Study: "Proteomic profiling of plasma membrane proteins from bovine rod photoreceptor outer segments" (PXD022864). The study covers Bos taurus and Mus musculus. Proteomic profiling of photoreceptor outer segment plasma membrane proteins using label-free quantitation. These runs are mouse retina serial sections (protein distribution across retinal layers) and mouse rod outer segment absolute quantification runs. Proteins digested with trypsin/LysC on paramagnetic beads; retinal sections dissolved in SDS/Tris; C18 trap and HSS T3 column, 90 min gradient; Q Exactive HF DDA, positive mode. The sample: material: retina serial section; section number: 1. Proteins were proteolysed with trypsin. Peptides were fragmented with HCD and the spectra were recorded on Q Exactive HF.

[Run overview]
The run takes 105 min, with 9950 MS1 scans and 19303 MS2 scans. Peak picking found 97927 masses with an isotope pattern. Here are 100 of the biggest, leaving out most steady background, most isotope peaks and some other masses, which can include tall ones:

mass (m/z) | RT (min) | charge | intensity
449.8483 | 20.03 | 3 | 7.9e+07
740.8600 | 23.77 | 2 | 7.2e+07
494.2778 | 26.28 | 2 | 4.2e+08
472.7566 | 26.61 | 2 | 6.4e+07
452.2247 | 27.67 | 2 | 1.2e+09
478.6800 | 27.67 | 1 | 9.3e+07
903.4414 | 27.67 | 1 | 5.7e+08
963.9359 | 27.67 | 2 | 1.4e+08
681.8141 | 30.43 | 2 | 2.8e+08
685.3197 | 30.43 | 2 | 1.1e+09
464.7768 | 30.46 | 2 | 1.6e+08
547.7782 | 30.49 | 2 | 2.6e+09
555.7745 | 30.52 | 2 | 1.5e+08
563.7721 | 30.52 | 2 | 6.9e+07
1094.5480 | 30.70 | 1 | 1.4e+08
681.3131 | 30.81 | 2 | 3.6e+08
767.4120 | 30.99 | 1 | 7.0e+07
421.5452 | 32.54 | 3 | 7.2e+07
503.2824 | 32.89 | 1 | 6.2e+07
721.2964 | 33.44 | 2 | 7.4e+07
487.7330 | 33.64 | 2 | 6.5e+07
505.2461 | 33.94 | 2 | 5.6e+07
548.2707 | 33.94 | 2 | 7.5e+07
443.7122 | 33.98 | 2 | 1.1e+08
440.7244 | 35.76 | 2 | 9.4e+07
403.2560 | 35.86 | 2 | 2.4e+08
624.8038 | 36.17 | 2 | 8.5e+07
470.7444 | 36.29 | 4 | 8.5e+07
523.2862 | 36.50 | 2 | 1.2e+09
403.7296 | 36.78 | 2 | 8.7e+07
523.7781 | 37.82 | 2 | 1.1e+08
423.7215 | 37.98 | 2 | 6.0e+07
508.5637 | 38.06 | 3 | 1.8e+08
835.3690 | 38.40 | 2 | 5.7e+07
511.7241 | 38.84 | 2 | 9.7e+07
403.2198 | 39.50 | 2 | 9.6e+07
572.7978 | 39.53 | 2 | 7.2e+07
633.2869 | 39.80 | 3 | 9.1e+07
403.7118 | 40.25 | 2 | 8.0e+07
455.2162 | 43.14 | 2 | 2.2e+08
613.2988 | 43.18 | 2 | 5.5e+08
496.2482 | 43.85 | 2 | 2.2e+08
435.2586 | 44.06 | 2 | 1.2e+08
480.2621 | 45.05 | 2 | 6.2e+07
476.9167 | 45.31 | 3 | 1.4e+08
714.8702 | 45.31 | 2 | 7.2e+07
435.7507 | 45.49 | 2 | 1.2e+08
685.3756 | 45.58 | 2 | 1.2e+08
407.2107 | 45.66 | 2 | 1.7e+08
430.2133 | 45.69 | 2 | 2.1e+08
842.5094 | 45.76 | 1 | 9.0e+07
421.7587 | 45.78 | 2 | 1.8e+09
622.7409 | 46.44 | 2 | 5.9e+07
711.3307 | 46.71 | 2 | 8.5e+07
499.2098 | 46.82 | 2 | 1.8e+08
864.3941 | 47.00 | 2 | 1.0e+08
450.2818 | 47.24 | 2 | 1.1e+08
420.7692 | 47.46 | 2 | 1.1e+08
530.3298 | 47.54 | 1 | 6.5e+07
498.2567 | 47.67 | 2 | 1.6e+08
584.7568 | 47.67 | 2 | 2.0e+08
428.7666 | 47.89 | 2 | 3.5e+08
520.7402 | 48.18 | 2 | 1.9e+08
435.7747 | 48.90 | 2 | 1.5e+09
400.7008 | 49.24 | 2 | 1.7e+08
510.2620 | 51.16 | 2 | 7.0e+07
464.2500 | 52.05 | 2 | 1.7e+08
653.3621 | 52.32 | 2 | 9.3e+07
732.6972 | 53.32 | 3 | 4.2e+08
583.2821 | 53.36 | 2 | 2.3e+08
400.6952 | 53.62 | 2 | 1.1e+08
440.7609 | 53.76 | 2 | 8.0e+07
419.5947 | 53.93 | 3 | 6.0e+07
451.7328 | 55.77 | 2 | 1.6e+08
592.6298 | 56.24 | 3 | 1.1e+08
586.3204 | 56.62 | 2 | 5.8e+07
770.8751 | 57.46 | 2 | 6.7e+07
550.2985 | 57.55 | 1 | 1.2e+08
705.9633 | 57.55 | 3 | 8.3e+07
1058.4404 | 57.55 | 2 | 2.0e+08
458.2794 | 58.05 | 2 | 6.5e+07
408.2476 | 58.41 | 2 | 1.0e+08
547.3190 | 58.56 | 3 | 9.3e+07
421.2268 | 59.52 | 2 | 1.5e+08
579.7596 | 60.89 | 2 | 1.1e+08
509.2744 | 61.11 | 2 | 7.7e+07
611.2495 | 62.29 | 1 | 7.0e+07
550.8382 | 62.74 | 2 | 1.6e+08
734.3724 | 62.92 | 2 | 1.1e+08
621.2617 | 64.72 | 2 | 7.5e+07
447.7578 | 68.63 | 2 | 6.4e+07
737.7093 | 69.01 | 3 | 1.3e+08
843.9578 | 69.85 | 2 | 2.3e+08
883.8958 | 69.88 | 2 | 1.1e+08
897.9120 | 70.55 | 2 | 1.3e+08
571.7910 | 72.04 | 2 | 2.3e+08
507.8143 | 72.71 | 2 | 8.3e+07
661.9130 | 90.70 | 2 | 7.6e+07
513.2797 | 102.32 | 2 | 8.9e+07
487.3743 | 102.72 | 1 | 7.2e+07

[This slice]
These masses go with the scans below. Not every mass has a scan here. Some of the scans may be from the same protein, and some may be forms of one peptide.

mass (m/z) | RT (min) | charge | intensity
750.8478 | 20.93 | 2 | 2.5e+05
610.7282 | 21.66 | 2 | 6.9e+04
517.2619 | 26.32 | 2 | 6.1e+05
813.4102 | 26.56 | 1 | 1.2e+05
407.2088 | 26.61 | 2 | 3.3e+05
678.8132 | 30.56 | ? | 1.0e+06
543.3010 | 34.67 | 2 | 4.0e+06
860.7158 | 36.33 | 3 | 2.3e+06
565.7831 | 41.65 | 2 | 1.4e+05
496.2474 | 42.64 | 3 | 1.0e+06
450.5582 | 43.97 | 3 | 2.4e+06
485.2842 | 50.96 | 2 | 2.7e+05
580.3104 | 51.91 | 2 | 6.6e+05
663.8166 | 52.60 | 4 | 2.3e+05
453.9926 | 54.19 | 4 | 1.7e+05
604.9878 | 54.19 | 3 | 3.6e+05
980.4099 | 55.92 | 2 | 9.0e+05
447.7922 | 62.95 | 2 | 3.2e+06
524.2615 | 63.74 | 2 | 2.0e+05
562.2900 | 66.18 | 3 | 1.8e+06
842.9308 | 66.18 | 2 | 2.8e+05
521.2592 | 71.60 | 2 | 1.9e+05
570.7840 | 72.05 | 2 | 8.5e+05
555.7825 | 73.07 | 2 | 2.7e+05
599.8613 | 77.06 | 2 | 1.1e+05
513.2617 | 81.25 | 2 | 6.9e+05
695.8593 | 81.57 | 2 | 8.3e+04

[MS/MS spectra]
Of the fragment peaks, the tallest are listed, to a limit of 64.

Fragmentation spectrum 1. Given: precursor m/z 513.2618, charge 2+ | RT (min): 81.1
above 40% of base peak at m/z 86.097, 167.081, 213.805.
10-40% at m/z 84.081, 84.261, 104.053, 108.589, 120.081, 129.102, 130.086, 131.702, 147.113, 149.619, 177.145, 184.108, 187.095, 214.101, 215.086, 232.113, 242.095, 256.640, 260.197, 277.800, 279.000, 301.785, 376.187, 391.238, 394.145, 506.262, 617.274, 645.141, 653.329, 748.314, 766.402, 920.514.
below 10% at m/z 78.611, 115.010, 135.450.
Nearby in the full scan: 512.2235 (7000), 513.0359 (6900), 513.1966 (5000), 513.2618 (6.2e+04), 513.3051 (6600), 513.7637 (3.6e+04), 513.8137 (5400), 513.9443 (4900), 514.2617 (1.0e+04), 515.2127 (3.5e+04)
Best match: QMIFDMLK [0.99]
Labelled peaks: [(147.113, "y1"), (260.197, "y2"), (391.238, "y3"), (506.262, "y4"), (653.329, "y5"), (766.402, "y6"), (129.102, "y1-H2O"), (130.086, "y1-NH3"), (242.095, "b2-H2O"), (617.274, "b5-H2O"), (748.314, "b6-H2O"), (232.113, "a2"), (376.187, "IFD internal"), (394.145, "FDM internal"), (84.081, "imm. K-NH3"), (86.097, "imm. L/I"), (104.053, "imm. M"), (120.081, "imm. F")]

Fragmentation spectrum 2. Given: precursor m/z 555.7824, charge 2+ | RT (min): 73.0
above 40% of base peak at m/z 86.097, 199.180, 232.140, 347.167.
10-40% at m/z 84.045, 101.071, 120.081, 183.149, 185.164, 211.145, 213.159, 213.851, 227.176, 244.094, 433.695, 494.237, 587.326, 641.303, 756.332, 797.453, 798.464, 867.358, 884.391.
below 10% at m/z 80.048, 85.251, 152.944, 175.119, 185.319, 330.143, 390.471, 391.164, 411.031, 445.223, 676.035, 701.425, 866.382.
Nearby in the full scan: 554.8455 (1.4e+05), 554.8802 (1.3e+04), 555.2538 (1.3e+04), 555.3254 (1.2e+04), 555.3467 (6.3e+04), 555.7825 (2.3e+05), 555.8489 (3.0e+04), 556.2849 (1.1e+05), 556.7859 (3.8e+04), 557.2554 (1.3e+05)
Best match: LLQDFFDGR [0.99]
Labelled peaks: [(175.119, "y1"), (232.140, "y2"), (347.167, "y3"), (494.237, "y4"), (641.303, "y5"), (756.332, "y6"), (884.391, "y7"), (227.176, "b2"), (330.143, "y3-NH3"), (866.382, "y7-H2O"), (867.358, "y7-NH3"), (433.695, "y7-H2O 2+"), (199.180, "a2"), (244.094, "QD internal"), (391.164, "QDF internal"), (84.045, "imm. Q-NH3"), (86.097, "imm. L/I"), (101.071, "imm. Q"), (120.081, "imm. F")]

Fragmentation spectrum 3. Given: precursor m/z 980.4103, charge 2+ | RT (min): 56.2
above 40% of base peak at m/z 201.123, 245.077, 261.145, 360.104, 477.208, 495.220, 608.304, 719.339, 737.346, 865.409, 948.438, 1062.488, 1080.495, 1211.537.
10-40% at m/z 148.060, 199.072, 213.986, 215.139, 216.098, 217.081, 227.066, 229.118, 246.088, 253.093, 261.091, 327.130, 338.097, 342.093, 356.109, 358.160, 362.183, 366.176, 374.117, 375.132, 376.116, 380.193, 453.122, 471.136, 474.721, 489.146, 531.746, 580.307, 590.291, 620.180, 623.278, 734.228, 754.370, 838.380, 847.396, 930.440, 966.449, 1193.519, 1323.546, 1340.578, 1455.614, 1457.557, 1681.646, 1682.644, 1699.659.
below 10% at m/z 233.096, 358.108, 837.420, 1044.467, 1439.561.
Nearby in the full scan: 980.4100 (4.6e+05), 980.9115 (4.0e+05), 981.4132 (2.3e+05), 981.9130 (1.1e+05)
Best match: EIHDLEQTNMEDEDIE [0.99]
Labelled peaks: [(148.060, "y1"), (261.145, "y2"), (380.193, "b3"), (495.220, "b4"), (608.304, "b5"), (737.346, "b6"), (865.409, "b7"), (966.449, "b8"), (1080.495, "b9"), (1211.537, "b10"), (1340.578, "b11"), (1455.614, "b12"), (358.160, "y3-H2O"), (362.183, "b3-H2O"), (477.208, "b4-H2O"), (590.291, "b5-H2O"), (719.339, "b6-H2O"), (847.396, "b7-H2O"), (948.438, "b8-H2O"), (474.721, "b8-H2O 2+"), (1062.488, "b9-H2O"), (531.746, "b9-H2O 2+"), (1193.519, "b10-H2O"), (1323.546, "b11-NH3"), (1682.644, "b14-NH3"), (215.139, "a2"), (580.307, "a5"), (201.123, "DL-CO internal"), (216.098, "TN internal"), (217.081, "ED-CO internal"), (227.066, "ED-H2O internal"), (229.118, "DL internal"), (233.096, "ME-CO internal"), (245.077, "ED internal"), (246.088, "NM internal"), (253.093, "HD internal"), (261.091, "ME internal"), (342.093, "DED-H2O internal"), (356.109, "EDE-H2O internal"), (358.108, "MED-H2O internal"), (360.104, "DED internal"), (366.176, "IHD internal"), (374.117, "EDE internal"), (375.132, "NME internal"), (376.116, "MED internal"), (489.146, "EDED internal")]

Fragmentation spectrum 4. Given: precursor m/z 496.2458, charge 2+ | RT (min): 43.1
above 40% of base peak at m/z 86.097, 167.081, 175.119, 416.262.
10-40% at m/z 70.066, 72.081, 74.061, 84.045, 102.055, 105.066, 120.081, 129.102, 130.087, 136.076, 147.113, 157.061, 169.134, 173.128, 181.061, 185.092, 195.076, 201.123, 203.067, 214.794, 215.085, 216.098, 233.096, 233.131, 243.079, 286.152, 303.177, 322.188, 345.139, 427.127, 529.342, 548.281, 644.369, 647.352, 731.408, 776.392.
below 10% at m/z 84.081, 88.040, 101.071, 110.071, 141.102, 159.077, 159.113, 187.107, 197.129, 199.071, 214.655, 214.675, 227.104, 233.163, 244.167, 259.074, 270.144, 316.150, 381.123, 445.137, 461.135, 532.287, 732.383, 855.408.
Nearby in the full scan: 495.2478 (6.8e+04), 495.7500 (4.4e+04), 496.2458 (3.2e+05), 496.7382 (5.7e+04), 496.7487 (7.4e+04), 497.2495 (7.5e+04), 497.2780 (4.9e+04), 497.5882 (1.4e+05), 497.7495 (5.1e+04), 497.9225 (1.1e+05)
Best match: EMSDIIQR [0.85] / other [0.15]
Labelled peaks: [(175.119, "y1"), (303.177, "y2"), (416.262, "y3"), (529.342, "y4"), (644.369, "y5"), (731.408, "y6"), (286.152, "y2-NH3"), (243.079, "b2-H2O"), (445.137, "b4-H2O"), (102.055, "a1"), (233.096, "a2"), (316.150, "SDI internal"), (84.045, "imm. E-H2O"), (86.097, "imm. L/I"), (88.040, "imm. D"), (101.071, "imm. Q")]
Apparently also in the isolation window: SQEVPEFR/2 at m/z 496.25, with b2 216.098, y2 322.188, b3 345.139, y4 548.281, y5 647.352, y6 776.392

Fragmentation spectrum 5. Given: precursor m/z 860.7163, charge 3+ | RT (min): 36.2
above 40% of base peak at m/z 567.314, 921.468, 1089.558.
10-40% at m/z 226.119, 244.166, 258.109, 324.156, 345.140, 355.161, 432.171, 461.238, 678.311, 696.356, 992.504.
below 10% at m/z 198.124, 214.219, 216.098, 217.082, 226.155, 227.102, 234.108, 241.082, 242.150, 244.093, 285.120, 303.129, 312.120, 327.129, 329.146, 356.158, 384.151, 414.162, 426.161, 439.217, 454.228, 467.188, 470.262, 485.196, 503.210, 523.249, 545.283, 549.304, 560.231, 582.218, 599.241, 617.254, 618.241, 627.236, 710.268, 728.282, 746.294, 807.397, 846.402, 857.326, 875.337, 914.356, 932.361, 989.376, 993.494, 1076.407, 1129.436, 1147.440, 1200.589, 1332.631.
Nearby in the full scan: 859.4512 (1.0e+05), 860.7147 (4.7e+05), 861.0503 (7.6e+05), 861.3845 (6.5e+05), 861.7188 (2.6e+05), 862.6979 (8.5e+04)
Best match: SSQEAGGEEGSGATDQPAPQEPPEPK [0.99]
Labelled peaks: [(244.166, "y2"), (470.262, "y4"), (567.314, "y5"), (696.356, "y6"), (921.468, "y8"), (461.238, "y8 2+"), (992.504, "y9"), (1089.558, "y10"), (545.283, "y10 2+"), (1332.631, "y12"), (303.129, "b3"), (432.171, "b4"), (503.210, "b5"), (560.231, "b6"), (617.254, "b7"), (746.294, "b8"), (875.337, "b9"), (932.361, "b10"), (1076.407, "b12"), (1147.440, "b13"), (226.155, "y2-H2O"), (549.304, "y5-H2O"), (1200.589, "y11-NH3"), (285.120, "b3-H2O"), (414.162, "b4-H2O"), (485.196, "b5-H2O"), (599.241, "b7-H2O"), (728.282, "b8-H2O"), (857.326, "b9-H2O"), (914.356, "b10-H2O"), (1129.436, "b13-H2O"), (198.124, "QP-CO internal"), (216.098, "SQ internal"), (217.082, "TD internal"), (226.119, "QP internal"), (227.102, "EP internal"), (244.093, "DQ internal"), (258.109, "QE internal"), (324.156, "EPP internal"), (327.129, "SQE-H2O internal"), (329.146, "QEA internal"), (345.140, "SQE internal"), (355.161, "PQE internal"), (523.249, "PAPQE internal"), (678.311, "PQEPPE internal")]

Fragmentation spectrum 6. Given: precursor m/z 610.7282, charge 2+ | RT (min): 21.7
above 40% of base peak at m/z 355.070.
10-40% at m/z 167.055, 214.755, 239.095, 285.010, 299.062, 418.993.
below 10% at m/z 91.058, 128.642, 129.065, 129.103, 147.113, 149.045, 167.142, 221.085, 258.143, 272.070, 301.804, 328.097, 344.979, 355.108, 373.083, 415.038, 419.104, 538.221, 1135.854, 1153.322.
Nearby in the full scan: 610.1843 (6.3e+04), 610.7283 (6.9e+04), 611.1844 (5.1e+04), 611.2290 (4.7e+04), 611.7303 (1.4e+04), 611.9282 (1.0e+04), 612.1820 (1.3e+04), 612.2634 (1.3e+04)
Best match: [-17.0265]-QC[+57.0215]M[+15.9949]QDM[+15.9949]HQK [0.90]
Labelled peaks: [(147.113, "y1"), (272.070, "b2"), (419.104, "b3"), (129.103, "y1-H2O"), (258.143, "y2-NH3"), (355.108, "b3-CH4SO")]

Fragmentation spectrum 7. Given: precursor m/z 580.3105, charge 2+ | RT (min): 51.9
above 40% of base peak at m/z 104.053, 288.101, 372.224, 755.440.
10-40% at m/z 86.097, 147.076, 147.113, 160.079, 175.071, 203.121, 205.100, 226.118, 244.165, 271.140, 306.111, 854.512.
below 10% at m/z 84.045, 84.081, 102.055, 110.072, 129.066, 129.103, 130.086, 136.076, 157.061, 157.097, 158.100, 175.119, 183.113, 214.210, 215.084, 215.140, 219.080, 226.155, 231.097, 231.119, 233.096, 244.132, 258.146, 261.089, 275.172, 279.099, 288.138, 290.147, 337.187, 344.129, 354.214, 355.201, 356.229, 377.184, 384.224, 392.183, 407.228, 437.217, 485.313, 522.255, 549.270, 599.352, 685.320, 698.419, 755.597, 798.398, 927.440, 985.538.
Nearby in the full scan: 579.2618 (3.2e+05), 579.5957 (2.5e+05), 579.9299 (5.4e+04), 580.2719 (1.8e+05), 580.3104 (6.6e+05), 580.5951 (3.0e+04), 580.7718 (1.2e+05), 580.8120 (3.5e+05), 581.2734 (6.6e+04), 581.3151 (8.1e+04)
Best match: SSMVGVNLPQK [0.99]
Labelled peaks: [(147.113, "y1"), (275.172, "y2"), (372.224, "y3"), (485.313, "y4"), (599.352, "y5"), (698.419, "y6"), (755.440, "y7"), (854.512, "y8"), (175.071, "b2"), (306.111, "b3"), (129.103, "y1-H2O"), (130.086, "y1-NH3"), (258.146, "y2-NH3"), (354.214, "y3-H2O"), (355.201, "y3-NH3"), (157.061, "b2-H2O"), (288.101, "b3-H2O"), (147.076, "a2"), (157.097, "VG internal"), (219.080, "SM internal"), (226.118, "PQ internal"), (271.140, "GVN internal"), (288.138, "MVG internal"), (384.224, "GVNL internal"), (84.045, "imm. Q-NH3"), (84.081, "imm. K-NH3"), (86.097, "imm. L/I"), (104.053, "imm. M")]

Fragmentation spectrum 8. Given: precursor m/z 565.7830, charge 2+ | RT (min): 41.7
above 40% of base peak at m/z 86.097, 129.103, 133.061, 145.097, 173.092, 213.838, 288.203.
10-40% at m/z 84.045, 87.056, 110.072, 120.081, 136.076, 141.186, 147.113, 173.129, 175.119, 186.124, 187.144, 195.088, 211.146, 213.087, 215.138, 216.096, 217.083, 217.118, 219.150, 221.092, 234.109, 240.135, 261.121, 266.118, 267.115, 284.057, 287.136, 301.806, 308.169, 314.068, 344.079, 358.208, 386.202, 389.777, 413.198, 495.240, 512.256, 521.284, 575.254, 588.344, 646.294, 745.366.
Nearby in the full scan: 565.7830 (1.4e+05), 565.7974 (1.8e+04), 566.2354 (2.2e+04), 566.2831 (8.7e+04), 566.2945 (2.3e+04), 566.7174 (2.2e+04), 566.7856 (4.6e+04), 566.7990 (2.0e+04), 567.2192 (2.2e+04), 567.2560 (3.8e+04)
Best match: TANVVAHGFTN [0.99]
Labelled peaks: [(133.061, "y1"), (234.109, "y2"), (575.254, "y5"), (646.294, "y6"), (745.366, "y7"), (173.092, "b2"), (287.136, "b3"), (386.202, "b4"), (216.096, "y2-H2O"), (217.083, "y2-NH3"), (145.097, "a2"), (358.208, "a4"), (308.169, "VAH internal"), (87.056, "imm. N"), (110.072, "imm. H"), (120.081, "imm. F")]

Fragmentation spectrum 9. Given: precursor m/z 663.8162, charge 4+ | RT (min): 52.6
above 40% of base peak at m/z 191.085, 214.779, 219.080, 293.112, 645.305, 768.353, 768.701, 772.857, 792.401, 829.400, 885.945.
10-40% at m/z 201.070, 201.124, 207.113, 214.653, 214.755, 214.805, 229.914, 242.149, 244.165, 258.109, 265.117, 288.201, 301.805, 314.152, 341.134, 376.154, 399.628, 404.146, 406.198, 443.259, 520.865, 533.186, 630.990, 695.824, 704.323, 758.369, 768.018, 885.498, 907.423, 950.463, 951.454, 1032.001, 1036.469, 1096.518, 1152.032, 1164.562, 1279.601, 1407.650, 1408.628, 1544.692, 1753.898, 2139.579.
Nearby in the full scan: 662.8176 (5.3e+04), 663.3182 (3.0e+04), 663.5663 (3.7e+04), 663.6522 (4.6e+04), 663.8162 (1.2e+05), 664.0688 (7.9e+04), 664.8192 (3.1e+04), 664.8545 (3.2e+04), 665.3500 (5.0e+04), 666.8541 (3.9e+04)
Best match: MSIQEYELIHQDKEDESC[+57.0215]LRK via the M+1 peak [0.99]
Labelled peaks: [(792.401, "y6"), (907.423, "y7"), (1036.469, "y8"), (1164.562, "y9"), (1279.601, "y10"), (1407.650, "y11"), (704.323, "y11 2+"), (1544.692, "y12"), (772.857, "y12 2+"), (829.400, "y13 2+"), (885.945, "y14 2+"), (950.463, "y15 2+"), (1032.001, "y16 2+"), (1096.518, "y17 2+"), (219.080, "b2"), (695.824, "y11-NH3 2+"), (1152.032, "y18-NH3 2+"), (201.070, "b2-H2O"), (314.152, "b3-H2O"), (191.085, "a2"), (201.124, "SI internal"), (242.149, "IQ internal"), (258.109, "QE internal"), (265.117, "EY-CO internal"), (293.112, "EY internal"), (406.198, "YEL internal")]

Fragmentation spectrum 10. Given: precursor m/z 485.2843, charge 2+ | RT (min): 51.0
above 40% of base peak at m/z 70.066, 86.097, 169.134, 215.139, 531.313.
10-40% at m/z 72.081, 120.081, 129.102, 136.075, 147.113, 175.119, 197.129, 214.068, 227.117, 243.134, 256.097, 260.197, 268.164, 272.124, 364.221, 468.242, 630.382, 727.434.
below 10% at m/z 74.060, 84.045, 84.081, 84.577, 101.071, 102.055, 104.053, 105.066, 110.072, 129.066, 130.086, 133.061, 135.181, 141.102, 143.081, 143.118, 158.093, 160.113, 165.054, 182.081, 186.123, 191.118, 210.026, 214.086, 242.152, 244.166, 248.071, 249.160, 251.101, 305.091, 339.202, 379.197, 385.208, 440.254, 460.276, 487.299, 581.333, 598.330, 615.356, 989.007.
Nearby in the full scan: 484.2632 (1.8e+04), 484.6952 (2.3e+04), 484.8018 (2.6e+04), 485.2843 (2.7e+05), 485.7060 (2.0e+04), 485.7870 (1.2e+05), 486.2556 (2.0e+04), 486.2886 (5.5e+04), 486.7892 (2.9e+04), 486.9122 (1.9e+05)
Best match: LEPVAAELK [0.99]
Labelled peaks: [(147.113, "y1"), (260.197, "y2"), (460.276, "y4"), (531.313, "y5"), (630.382, "y6"), (727.434, "y7"), (364.221, "y7 2+"), (243.134, "b2"), (581.333, "b6"), (129.102, "y1-H2O"), (130.086, "y1-NH3"), (215.139, "a2"), (143.081, "AA internal"), (169.134, "PV-CO internal"), (197.129, "PV internal"), (242.152, "VAA internal"), (268.164, "PVA internal"), (272.124, "AAE internal"), (339.202, "PVAA internal"), (385.208, "AAEL internal"), (468.242, "PVAAE internal"), (70.066, "imm. P"), (72.081, "imm. V"), (84.045, "imm. E-H2O"), (84.081, "imm. K-NH3"), (86.097, "imm. L/I"), (102.055, "imm. E")]

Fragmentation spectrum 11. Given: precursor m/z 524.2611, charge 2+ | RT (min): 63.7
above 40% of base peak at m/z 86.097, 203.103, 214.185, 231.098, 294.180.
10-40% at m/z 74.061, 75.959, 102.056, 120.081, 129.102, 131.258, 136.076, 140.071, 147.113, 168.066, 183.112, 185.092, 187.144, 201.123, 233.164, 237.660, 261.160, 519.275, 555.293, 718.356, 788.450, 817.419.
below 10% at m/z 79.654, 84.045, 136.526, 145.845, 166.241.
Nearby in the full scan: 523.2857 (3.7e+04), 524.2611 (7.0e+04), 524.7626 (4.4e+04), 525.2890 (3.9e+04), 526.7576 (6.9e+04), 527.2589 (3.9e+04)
Best match: TEVYGGFFK [0.99]
Labelled peaks: [(147.113, "y1"), (294.180, "y2"), (555.293, "y5"), (718.356, "y6"), (817.419, "y7"), (231.098, "b2"), (129.102, "y1-H2O"), (74.061, "a1"), (203.103, "a2"), (84.045, "imm. E-H2O"), (102.056, "imm. E"), (120.081, "imm. F"), (136.076, "imm. Y")]

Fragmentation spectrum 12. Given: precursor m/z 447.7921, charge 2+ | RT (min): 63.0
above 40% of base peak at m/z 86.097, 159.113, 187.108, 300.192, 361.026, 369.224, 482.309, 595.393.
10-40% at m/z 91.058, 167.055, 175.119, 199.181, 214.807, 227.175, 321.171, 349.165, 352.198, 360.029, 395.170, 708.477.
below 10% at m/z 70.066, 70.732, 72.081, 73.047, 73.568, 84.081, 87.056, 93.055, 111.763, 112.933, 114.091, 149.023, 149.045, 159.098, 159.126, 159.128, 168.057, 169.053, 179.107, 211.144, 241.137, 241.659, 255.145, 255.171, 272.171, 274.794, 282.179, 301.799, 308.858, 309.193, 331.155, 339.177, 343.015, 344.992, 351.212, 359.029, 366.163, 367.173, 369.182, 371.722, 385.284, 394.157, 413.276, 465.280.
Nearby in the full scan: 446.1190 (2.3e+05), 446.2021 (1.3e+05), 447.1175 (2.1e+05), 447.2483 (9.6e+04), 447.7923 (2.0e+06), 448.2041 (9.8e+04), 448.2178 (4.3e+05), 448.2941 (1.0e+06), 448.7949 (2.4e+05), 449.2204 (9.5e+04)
Best match: SVLILPPR [0.99]
Labelled peaks: [(175.119, "y1"), (272.171, "y2"), (369.224, "y3"), (482.309, "y4"), (241.659, "y4 2+"), (595.393, "y5"), (708.477, "y6"), (187.108, "b2"), (300.192, "b3"), (413.276, "b4"), (255.145, "y2-NH3"), (351.212, "y3-H2O"), (352.198, "y3-NH3"), (465.280, "y4-NH3"), (282.179, "b3-H2O"), (159.113, "a2"), (385.284, "a4"), (199.181, "LI-CO internal"), (211.144, "LP internal"), (227.175, "LI internal"), (70.066, "imm. P"), (72.081, "imm. V"), (86.097, "imm. L/I")]

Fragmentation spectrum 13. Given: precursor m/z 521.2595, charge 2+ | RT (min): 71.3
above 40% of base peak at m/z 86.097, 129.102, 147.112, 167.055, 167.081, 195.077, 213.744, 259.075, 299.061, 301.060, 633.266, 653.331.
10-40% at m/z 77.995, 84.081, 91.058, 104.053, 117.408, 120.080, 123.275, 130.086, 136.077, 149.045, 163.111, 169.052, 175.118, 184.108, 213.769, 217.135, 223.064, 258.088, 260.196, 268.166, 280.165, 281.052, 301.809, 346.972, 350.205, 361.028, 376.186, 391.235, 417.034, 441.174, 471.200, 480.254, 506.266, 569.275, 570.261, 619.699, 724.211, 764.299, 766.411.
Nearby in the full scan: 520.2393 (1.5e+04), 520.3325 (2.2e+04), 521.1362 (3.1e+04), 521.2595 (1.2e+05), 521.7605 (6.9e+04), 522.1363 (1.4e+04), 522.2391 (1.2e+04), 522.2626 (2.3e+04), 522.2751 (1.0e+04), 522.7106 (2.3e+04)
Compared with scan 1, the neutral mass is about 16.00 Da heavier. Shared peaks include scan 1's y1, y2, y3, y4, y5 and y6.
Best match: QM[+15.9949]IFDMLK [0.99]
Labelled peaks: [(147.112, "y1"), (260.196, "y2"), (391.235, "y3"), (506.266, "y4"), (653.331, "y5"), (766.411, "y6"), (129.102, "y1-H2O"), (130.086, "y1-NH3"), (258.088, "b2-H2O"), (259.075, "b2-NH3"), (633.266, "b5-H2O"), (376.186, "IFD internal"), (84.081, "imm. K-NH3"), (86.097, "imm. L/I"), (104.053, "imm. M"), (120.080, "imm. F")]

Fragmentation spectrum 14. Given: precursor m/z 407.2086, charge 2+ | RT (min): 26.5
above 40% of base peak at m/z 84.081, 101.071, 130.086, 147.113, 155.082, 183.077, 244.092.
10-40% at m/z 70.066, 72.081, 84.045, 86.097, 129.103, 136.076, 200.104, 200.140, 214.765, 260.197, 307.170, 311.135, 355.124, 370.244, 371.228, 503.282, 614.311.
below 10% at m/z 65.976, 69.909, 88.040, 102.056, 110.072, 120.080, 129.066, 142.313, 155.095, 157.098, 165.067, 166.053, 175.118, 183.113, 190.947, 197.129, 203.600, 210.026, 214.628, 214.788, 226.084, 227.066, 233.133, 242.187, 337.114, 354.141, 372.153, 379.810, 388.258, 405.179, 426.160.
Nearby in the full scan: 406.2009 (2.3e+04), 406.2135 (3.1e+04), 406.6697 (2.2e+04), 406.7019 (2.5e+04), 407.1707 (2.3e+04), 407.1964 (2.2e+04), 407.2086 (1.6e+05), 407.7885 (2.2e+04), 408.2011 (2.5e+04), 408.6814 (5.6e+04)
Best match: [-17.0265]-QAQDQIK [0.99]
Labelled peaks: [(147.113, "y1"), (260.197, "y2"), (388.258, "y3"), (503.282, "y4"), (183.077, "b2"), (311.135, "b3"), (426.160, "b4"), (129.103, "y1-H2O"), (130.086, "y1-NH3"), (242.187, "y2-H2O"), (370.244, "y3-H2O"), (371.228, "y3-NH3"), (614.311, "y5-NH3"), (307.170, "y5-H2O 2+"), (165.067, "b2-H2O"), (84.045, "a1"), (155.082, "a2"), (200.104, "AQ internal"), (244.092, "QD internal"), (372.153, "QDQ internal"), (84.081, "imm. K-NH3"), (86.097, "imm. L/I"), (88.040, "imm. D"), (101.071, "imm. Q")]

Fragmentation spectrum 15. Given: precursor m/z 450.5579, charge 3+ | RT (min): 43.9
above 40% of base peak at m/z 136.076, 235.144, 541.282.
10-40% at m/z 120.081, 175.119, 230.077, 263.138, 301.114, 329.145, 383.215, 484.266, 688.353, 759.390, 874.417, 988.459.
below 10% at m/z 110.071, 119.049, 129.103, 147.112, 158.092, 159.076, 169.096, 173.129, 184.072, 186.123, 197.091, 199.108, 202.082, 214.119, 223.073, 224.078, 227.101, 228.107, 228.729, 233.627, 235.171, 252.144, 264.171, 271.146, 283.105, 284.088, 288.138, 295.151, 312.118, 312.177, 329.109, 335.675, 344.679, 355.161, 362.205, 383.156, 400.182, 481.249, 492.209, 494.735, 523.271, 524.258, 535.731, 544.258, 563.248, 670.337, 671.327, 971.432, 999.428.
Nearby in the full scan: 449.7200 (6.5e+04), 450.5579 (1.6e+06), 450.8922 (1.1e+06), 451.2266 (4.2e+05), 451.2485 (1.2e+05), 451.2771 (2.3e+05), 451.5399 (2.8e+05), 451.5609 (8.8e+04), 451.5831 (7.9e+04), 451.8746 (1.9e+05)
Best match: VYVNDAFGTAHR [0.99]
Labelled peaks: [(175.119, "y1"), (312.177, "y2"), (383.215, "y3"), (484.266, "y4"), (541.282, "y5"), (271.146, "y5 2+"), (688.353, "y6"), (344.679, "y6 2+"), (759.390, "y7"), (874.417, "y8"), (988.459, "y9"), (494.735, "y9 2+"), (263.138, "b2"), (362.205, "b3"), (158.092, "y1-NH3"), (295.151, "y2-NH3"), (233.627, "y4-H2O 2+"), (523.271, "y5-H2O"), (524.258, "y5-NH3"), (670.337, "y6-H2O"), (671.327, "y6-NH3"), (335.675, "y6-H2O 2+"), (971.432, "y9-NH3"), (235.144, "a2"), (159.076, "GT internal"), (186.123, "VN-CO internal"), (202.082, "ND-CO internal"), (214.119, "VN internal"), (230.077, "ND internal"), (301.114, "NDA internal"), (329.145, "VND internal"), (400.182, "VNDA internal"), (492.209, "YVND internal"), (110.071, "imm. H"), (120.081, "imm. F"), (136.076, "imm. Y")]

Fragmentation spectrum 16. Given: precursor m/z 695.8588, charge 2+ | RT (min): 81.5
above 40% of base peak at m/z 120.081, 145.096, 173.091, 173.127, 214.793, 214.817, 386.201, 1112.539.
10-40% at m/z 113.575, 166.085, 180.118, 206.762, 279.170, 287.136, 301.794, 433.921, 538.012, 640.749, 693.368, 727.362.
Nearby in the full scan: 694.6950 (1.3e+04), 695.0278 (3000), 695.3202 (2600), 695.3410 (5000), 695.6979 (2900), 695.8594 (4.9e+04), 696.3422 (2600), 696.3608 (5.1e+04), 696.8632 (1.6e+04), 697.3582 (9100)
Compared with scan 8, the neutral mass is about 260.15 Da heavier. Shared peaks include scan 8's b2, b3 and b4.
Best match: TANVVAHGFTNLF [0.99]
Labelled peaks: [(166.085, "y1"), (279.170, "y2"), (173.091, "b2"), (287.136, "b3"), (386.201, "b4"), (693.368, "b7"), (1112.539, "b11"), (145.096, "a2"), (120.081, "imm. F")]

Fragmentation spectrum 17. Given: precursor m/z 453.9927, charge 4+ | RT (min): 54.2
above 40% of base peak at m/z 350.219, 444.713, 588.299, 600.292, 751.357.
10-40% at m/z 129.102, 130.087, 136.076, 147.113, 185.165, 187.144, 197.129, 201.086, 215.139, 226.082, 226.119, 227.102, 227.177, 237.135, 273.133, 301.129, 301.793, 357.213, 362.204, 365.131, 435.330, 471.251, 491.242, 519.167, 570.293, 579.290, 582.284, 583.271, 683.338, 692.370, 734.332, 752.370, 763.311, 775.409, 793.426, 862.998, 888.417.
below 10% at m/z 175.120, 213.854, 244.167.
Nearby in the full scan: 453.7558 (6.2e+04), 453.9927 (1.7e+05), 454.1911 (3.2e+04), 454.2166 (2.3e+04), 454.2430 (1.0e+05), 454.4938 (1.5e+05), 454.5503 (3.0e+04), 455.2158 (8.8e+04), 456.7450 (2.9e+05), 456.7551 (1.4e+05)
Best match: KDLNEILVHYPESQK [0.99]
Labelled peaks: [(147.113, "y1"), (362.204, "y3"), (491.242, "y4"), (588.299, "y5"), (751.357, "y6"), (888.417, "y7"), (444.713, "y7 2+"), (357.213, "b3"), (471.251, "b4"), (600.292, "b5"), (129.102, "y1-H2O"), (130.087, "y1-NH3"), (570.293, "y5-H2O"), (734.332, "y6-NH3"), (226.119, "b2-H2O"), (227.102, "b2-NH3"), (582.284, "b5-H2O"), (583.271, "b5-NH3"), (227.177, "IL internal"), (237.135, "VH internal"), (273.133, "HY-CO internal"), (301.129, "HY internal"), (350.219, "LVH internal"), (136.076, "imm. Y")]

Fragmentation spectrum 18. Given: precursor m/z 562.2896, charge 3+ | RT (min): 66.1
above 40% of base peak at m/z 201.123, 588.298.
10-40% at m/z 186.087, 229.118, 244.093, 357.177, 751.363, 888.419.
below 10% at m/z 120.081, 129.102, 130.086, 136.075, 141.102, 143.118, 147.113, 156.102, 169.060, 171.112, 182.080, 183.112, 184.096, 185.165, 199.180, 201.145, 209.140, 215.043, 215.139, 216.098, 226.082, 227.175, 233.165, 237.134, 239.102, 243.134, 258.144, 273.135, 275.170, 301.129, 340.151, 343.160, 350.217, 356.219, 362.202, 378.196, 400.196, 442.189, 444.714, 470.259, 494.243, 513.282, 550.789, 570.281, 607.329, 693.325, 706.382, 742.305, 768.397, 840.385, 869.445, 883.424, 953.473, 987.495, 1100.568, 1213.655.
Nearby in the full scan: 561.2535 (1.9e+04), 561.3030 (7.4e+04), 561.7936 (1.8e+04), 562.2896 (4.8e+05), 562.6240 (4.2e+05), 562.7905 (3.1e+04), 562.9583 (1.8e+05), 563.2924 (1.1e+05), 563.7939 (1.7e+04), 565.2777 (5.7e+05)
Relative to scan 17, the neutral mass is about 128.09 Da lighter. Recurring here: scan 17's y1, y3, y5, y6, y7 and y7 2+. Shifted by that mass: that scan's b3 to 229.118 (b2 here), b4 to 343.160 (b3 here).
Best match: DLNEILVHYPESQK [0.99]
Labelled peaks: [(147.113, "y1"), (275.170, "y2"), (362.202, "y3"), (588.298, "y5"), (751.363, "y6"), (888.419, "y7"), (444.714, "y7 2+"), (987.495, "y8"), (494.243, "y8 2+"), (1100.568, "y9"), (550.789, "y9 2+"), (1213.655, "y10"), (607.329, "y10 2+"), (229.118, "b2"), (343.160, "b3"), (129.102, "y1-H2O"), (130.086, "y1-NH3"), (258.144, "y2-NH3"), (570.281, "y5-H2O"), (201.123, "a2"), (199.180, "IL-CO internal"), (209.140, "VH-CO internal"), (215.139, "EI-CO internal"), (216.098, "SQ internal"), (226.082, "NE-H2O internal"), (227.175, "IL internal"), (237.134, "VH internal"), (243.134, "EI internal"), (244.093, "NE internal"), (273.135, "HY-CO internal"), (301.129, "HY internal"), (350.217, "LVH internal"), (356.219, "EIL internal"), (357.177, "LNE internal"), (400.196, "VHY internal"), (442.189, "PESQ internal"), (470.259, "LNEI internal"), (513.282, "LVHY internal"), (136.075, "imm. Y")]

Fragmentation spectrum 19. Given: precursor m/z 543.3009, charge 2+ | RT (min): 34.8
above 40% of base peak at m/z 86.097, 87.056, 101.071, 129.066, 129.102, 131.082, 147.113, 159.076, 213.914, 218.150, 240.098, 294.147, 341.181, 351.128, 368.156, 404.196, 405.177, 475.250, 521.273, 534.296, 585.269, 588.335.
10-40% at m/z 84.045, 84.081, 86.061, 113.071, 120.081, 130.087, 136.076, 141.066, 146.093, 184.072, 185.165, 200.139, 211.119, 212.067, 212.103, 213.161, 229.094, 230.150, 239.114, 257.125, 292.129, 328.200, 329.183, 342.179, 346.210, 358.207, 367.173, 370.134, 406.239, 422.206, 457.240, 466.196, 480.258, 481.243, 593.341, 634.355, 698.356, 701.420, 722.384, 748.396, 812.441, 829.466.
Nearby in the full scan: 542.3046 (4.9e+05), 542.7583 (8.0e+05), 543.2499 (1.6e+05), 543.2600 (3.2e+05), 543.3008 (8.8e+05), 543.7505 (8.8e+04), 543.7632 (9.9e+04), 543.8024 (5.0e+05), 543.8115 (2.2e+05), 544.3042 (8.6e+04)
Best match: QQQLLEQAK [0.99]
Labelled peaks: [(147.113, "y1"), (218.150, "y2"), (346.210, "y3"), (475.250, "y4"), (588.335, "y5"), (701.420, "y6"), (257.125, "b2"), (129.102, "y1-H2O"), (130.087, "y1-NH3"), (200.139, "y2-H2O"), (328.200, "y3-H2O"), (329.183, "y3-NH3"), (457.240, "y4-H2O"), (812.441, "y7-NH3"), (406.239, "y7-H2O 2+"), (239.114, "b2-H2O"), (240.098, "b2-NH3"), (367.173, "b3-H2O"), (368.156, "b3-NH3"), (480.258, "b4-H2O"), (481.243, "b4-NH3"), (593.341, "b5-H2O"), (722.384, "b6-H2O"), (101.071, "a1"), (534.296, "p-H2O 2+"), (84.045, "imm. E-H2O"), (84.081, "imm. K-NH3"), (86.097, "imm. L/I")]

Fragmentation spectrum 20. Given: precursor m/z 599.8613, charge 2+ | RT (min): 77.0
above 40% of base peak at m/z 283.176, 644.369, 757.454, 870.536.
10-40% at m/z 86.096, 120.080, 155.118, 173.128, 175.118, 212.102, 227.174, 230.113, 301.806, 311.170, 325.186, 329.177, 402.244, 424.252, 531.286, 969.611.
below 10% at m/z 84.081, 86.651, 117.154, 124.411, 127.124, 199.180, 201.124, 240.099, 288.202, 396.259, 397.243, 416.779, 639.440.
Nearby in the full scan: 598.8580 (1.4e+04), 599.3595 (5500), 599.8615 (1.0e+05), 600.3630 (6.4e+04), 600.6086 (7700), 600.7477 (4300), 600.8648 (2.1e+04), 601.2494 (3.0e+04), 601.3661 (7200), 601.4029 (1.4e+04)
Best match: AGTVILLENLR [0.99]
Labelled peaks: [(175.118, "y1"), (288.202, "y2"), (402.244, "y3"), (531.286, "y4"), (644.369, "y5"), (757.454, "y6"), (870.536, "y7"), (969.611, "y8"), (230.113, "b3"), (329.177, "b4"), (212.102, "b3-H2O"), (311.170, "b4-H2O"), (424.252, "b5-H2O"), (173.128, "TV-CO internal"), (199.180, "IL-CO internal"), (201.124, "TV internal"), (227.174, "IL internal"), (86.096, "imm. L/I")]

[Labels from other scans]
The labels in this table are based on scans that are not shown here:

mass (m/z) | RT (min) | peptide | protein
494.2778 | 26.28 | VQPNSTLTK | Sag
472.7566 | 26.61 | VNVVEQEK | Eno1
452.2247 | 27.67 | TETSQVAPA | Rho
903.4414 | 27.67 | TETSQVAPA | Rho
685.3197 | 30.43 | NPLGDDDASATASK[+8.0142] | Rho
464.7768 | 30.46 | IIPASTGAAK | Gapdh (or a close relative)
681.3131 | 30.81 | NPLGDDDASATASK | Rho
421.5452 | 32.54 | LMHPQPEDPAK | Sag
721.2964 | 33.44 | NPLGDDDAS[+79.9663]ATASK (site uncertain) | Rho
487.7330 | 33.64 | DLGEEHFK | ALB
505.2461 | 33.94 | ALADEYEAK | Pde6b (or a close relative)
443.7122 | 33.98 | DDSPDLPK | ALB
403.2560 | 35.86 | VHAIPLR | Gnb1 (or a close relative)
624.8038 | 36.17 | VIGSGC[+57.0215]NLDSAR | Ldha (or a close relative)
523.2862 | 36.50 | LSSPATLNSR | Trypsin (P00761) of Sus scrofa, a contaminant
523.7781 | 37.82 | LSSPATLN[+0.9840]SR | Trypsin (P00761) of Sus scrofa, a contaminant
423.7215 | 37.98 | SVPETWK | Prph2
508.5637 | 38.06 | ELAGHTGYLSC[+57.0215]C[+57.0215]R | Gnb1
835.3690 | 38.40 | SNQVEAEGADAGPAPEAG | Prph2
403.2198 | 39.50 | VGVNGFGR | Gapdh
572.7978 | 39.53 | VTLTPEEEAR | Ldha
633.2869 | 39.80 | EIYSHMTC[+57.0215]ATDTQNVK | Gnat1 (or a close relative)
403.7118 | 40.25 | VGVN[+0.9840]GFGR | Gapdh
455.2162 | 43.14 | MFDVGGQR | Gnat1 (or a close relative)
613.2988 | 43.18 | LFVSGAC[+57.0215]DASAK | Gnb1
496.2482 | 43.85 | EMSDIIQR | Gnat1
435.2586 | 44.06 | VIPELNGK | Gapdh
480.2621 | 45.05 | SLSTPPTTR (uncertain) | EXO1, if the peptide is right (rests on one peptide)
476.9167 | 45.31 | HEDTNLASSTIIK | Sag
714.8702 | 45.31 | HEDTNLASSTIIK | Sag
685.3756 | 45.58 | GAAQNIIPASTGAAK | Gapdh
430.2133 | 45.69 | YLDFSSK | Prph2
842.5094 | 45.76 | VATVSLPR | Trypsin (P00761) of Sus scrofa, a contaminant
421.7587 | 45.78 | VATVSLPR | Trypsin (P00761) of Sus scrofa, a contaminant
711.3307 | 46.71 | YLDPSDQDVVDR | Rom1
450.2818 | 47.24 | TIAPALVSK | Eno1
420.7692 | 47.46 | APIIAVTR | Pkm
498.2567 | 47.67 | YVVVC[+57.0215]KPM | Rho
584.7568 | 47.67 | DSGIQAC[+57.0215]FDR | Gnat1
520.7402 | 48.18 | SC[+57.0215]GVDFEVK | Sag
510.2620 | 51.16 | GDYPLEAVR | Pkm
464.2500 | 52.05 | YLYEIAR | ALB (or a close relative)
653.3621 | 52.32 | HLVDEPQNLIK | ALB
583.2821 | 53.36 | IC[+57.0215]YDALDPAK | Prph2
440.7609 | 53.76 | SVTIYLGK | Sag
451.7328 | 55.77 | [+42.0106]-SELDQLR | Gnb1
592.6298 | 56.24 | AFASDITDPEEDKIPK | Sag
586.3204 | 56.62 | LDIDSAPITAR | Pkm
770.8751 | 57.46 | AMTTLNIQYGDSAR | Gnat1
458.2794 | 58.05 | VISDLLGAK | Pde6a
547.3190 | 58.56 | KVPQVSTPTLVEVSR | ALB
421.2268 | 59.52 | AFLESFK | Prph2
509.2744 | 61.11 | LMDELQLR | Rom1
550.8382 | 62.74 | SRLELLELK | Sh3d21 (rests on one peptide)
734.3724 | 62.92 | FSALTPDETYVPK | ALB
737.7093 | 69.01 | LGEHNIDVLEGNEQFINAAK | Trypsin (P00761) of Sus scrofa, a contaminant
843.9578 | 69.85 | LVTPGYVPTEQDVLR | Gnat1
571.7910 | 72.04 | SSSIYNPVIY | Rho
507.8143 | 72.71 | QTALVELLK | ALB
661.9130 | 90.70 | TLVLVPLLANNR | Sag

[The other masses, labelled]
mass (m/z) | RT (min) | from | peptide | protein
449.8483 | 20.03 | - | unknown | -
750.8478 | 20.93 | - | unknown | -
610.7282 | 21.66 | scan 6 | [-17.0265]-QC[+57.0215]M[+15.9949]QDM[+15.9949]HQK | Pdc
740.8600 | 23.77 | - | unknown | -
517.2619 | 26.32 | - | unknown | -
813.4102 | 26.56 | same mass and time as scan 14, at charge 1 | [-17.0265]-QAQDQIK | Ezr
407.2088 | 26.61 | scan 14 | [-17.0265]-QAQDQIK | Ezr
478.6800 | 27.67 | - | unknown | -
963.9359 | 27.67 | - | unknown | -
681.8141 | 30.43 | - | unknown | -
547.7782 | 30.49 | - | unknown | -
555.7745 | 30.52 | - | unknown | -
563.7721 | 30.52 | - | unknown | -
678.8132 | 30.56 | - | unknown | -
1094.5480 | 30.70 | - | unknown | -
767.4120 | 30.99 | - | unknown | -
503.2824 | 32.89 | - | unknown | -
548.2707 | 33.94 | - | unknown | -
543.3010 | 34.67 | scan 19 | QQQLLEQAK | Cngb1
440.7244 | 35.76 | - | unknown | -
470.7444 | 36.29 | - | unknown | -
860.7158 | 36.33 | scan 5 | SSQEAGGEEGSGATDQPAPQEPPEPK | Cngb1
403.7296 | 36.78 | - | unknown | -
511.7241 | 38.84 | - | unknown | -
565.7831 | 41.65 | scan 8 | TANVVAHGFTN | Cngb1
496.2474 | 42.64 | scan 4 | EMSDIIQR | Gnat1
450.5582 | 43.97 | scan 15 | VYVNDAFGTAHR | Pgk1 (or a close relative)
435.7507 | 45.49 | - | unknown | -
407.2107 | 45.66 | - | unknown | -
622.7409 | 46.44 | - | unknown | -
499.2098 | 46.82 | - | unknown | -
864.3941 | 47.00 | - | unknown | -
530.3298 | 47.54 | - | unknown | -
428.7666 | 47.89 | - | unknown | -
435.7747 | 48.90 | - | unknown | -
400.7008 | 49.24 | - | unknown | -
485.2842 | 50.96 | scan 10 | LEPVAAELK | Pgk1
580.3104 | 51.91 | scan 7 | SSMVGVNLPQK | Pgk1
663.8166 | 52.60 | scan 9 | MSIQEYELIHQDKEDESC[+57.0215]LRK via the M+1 peak | Pdc
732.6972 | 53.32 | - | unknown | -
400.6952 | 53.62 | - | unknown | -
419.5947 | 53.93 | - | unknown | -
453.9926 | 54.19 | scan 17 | KDLNEILVHYPESQK | Cngb1
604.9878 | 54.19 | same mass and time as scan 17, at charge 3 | KDLNEILVHYPESQK | Cngb1
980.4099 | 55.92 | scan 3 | EIHDLEQTNMEDEDIE | Pdc
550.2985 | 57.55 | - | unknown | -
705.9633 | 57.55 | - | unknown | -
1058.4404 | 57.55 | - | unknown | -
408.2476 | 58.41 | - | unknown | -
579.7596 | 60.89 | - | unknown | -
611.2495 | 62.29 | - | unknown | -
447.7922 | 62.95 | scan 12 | SVLILPPR | Cngb1
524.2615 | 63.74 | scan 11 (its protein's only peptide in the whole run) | TEVYGGFFK | Crb1 (rests on one peptide)
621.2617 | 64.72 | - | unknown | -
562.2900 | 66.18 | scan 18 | DLNEILVHYPESQK | Cngb1
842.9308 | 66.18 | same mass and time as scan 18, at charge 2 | DLNEILVHYPESQK | Cngb1
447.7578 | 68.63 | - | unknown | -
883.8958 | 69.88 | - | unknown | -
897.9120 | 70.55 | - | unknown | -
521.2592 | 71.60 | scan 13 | QM[+15.9949]IFDMLK | Cngb1
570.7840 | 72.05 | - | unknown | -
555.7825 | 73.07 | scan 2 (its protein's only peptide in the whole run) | LLQDFFDGR | HSPA6 (rests on one peptide)
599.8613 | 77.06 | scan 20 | AGTVILLENLR | Pgk1
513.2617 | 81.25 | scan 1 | QMIFDMLK | Cngb1
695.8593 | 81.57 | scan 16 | TANVVAHGFTNLF | Cngb1
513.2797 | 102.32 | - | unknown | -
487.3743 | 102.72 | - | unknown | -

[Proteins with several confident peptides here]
- Scans 1, 5, 8, 12, 13, 16, 17, 18 and 19: 8 peptides of Cyclic nucleotide-gated channel beta-1 (Cngb1, E1AZ71). These scans cover residues 1045-1052, 1119-1131, 1136-1150, 1171-1178 and 1224-1258 of its 1325 residues.
- Scans 3, 6 and 9: 3 peptides of Phosducin (Pdc, Q9QW08). These scans cover residues 70-90, 94-102 and 229-244 of its 244 residues.
- Scans 7, 10, 15 and 20: 4 peptides of Phosphoglycerate kinase 1 (Pgk1, P09411). These scans cover residues 78-86, 113-123, 160-171 and 174-184 of its 417 residues. 1 of the peptides could also come from a close relative.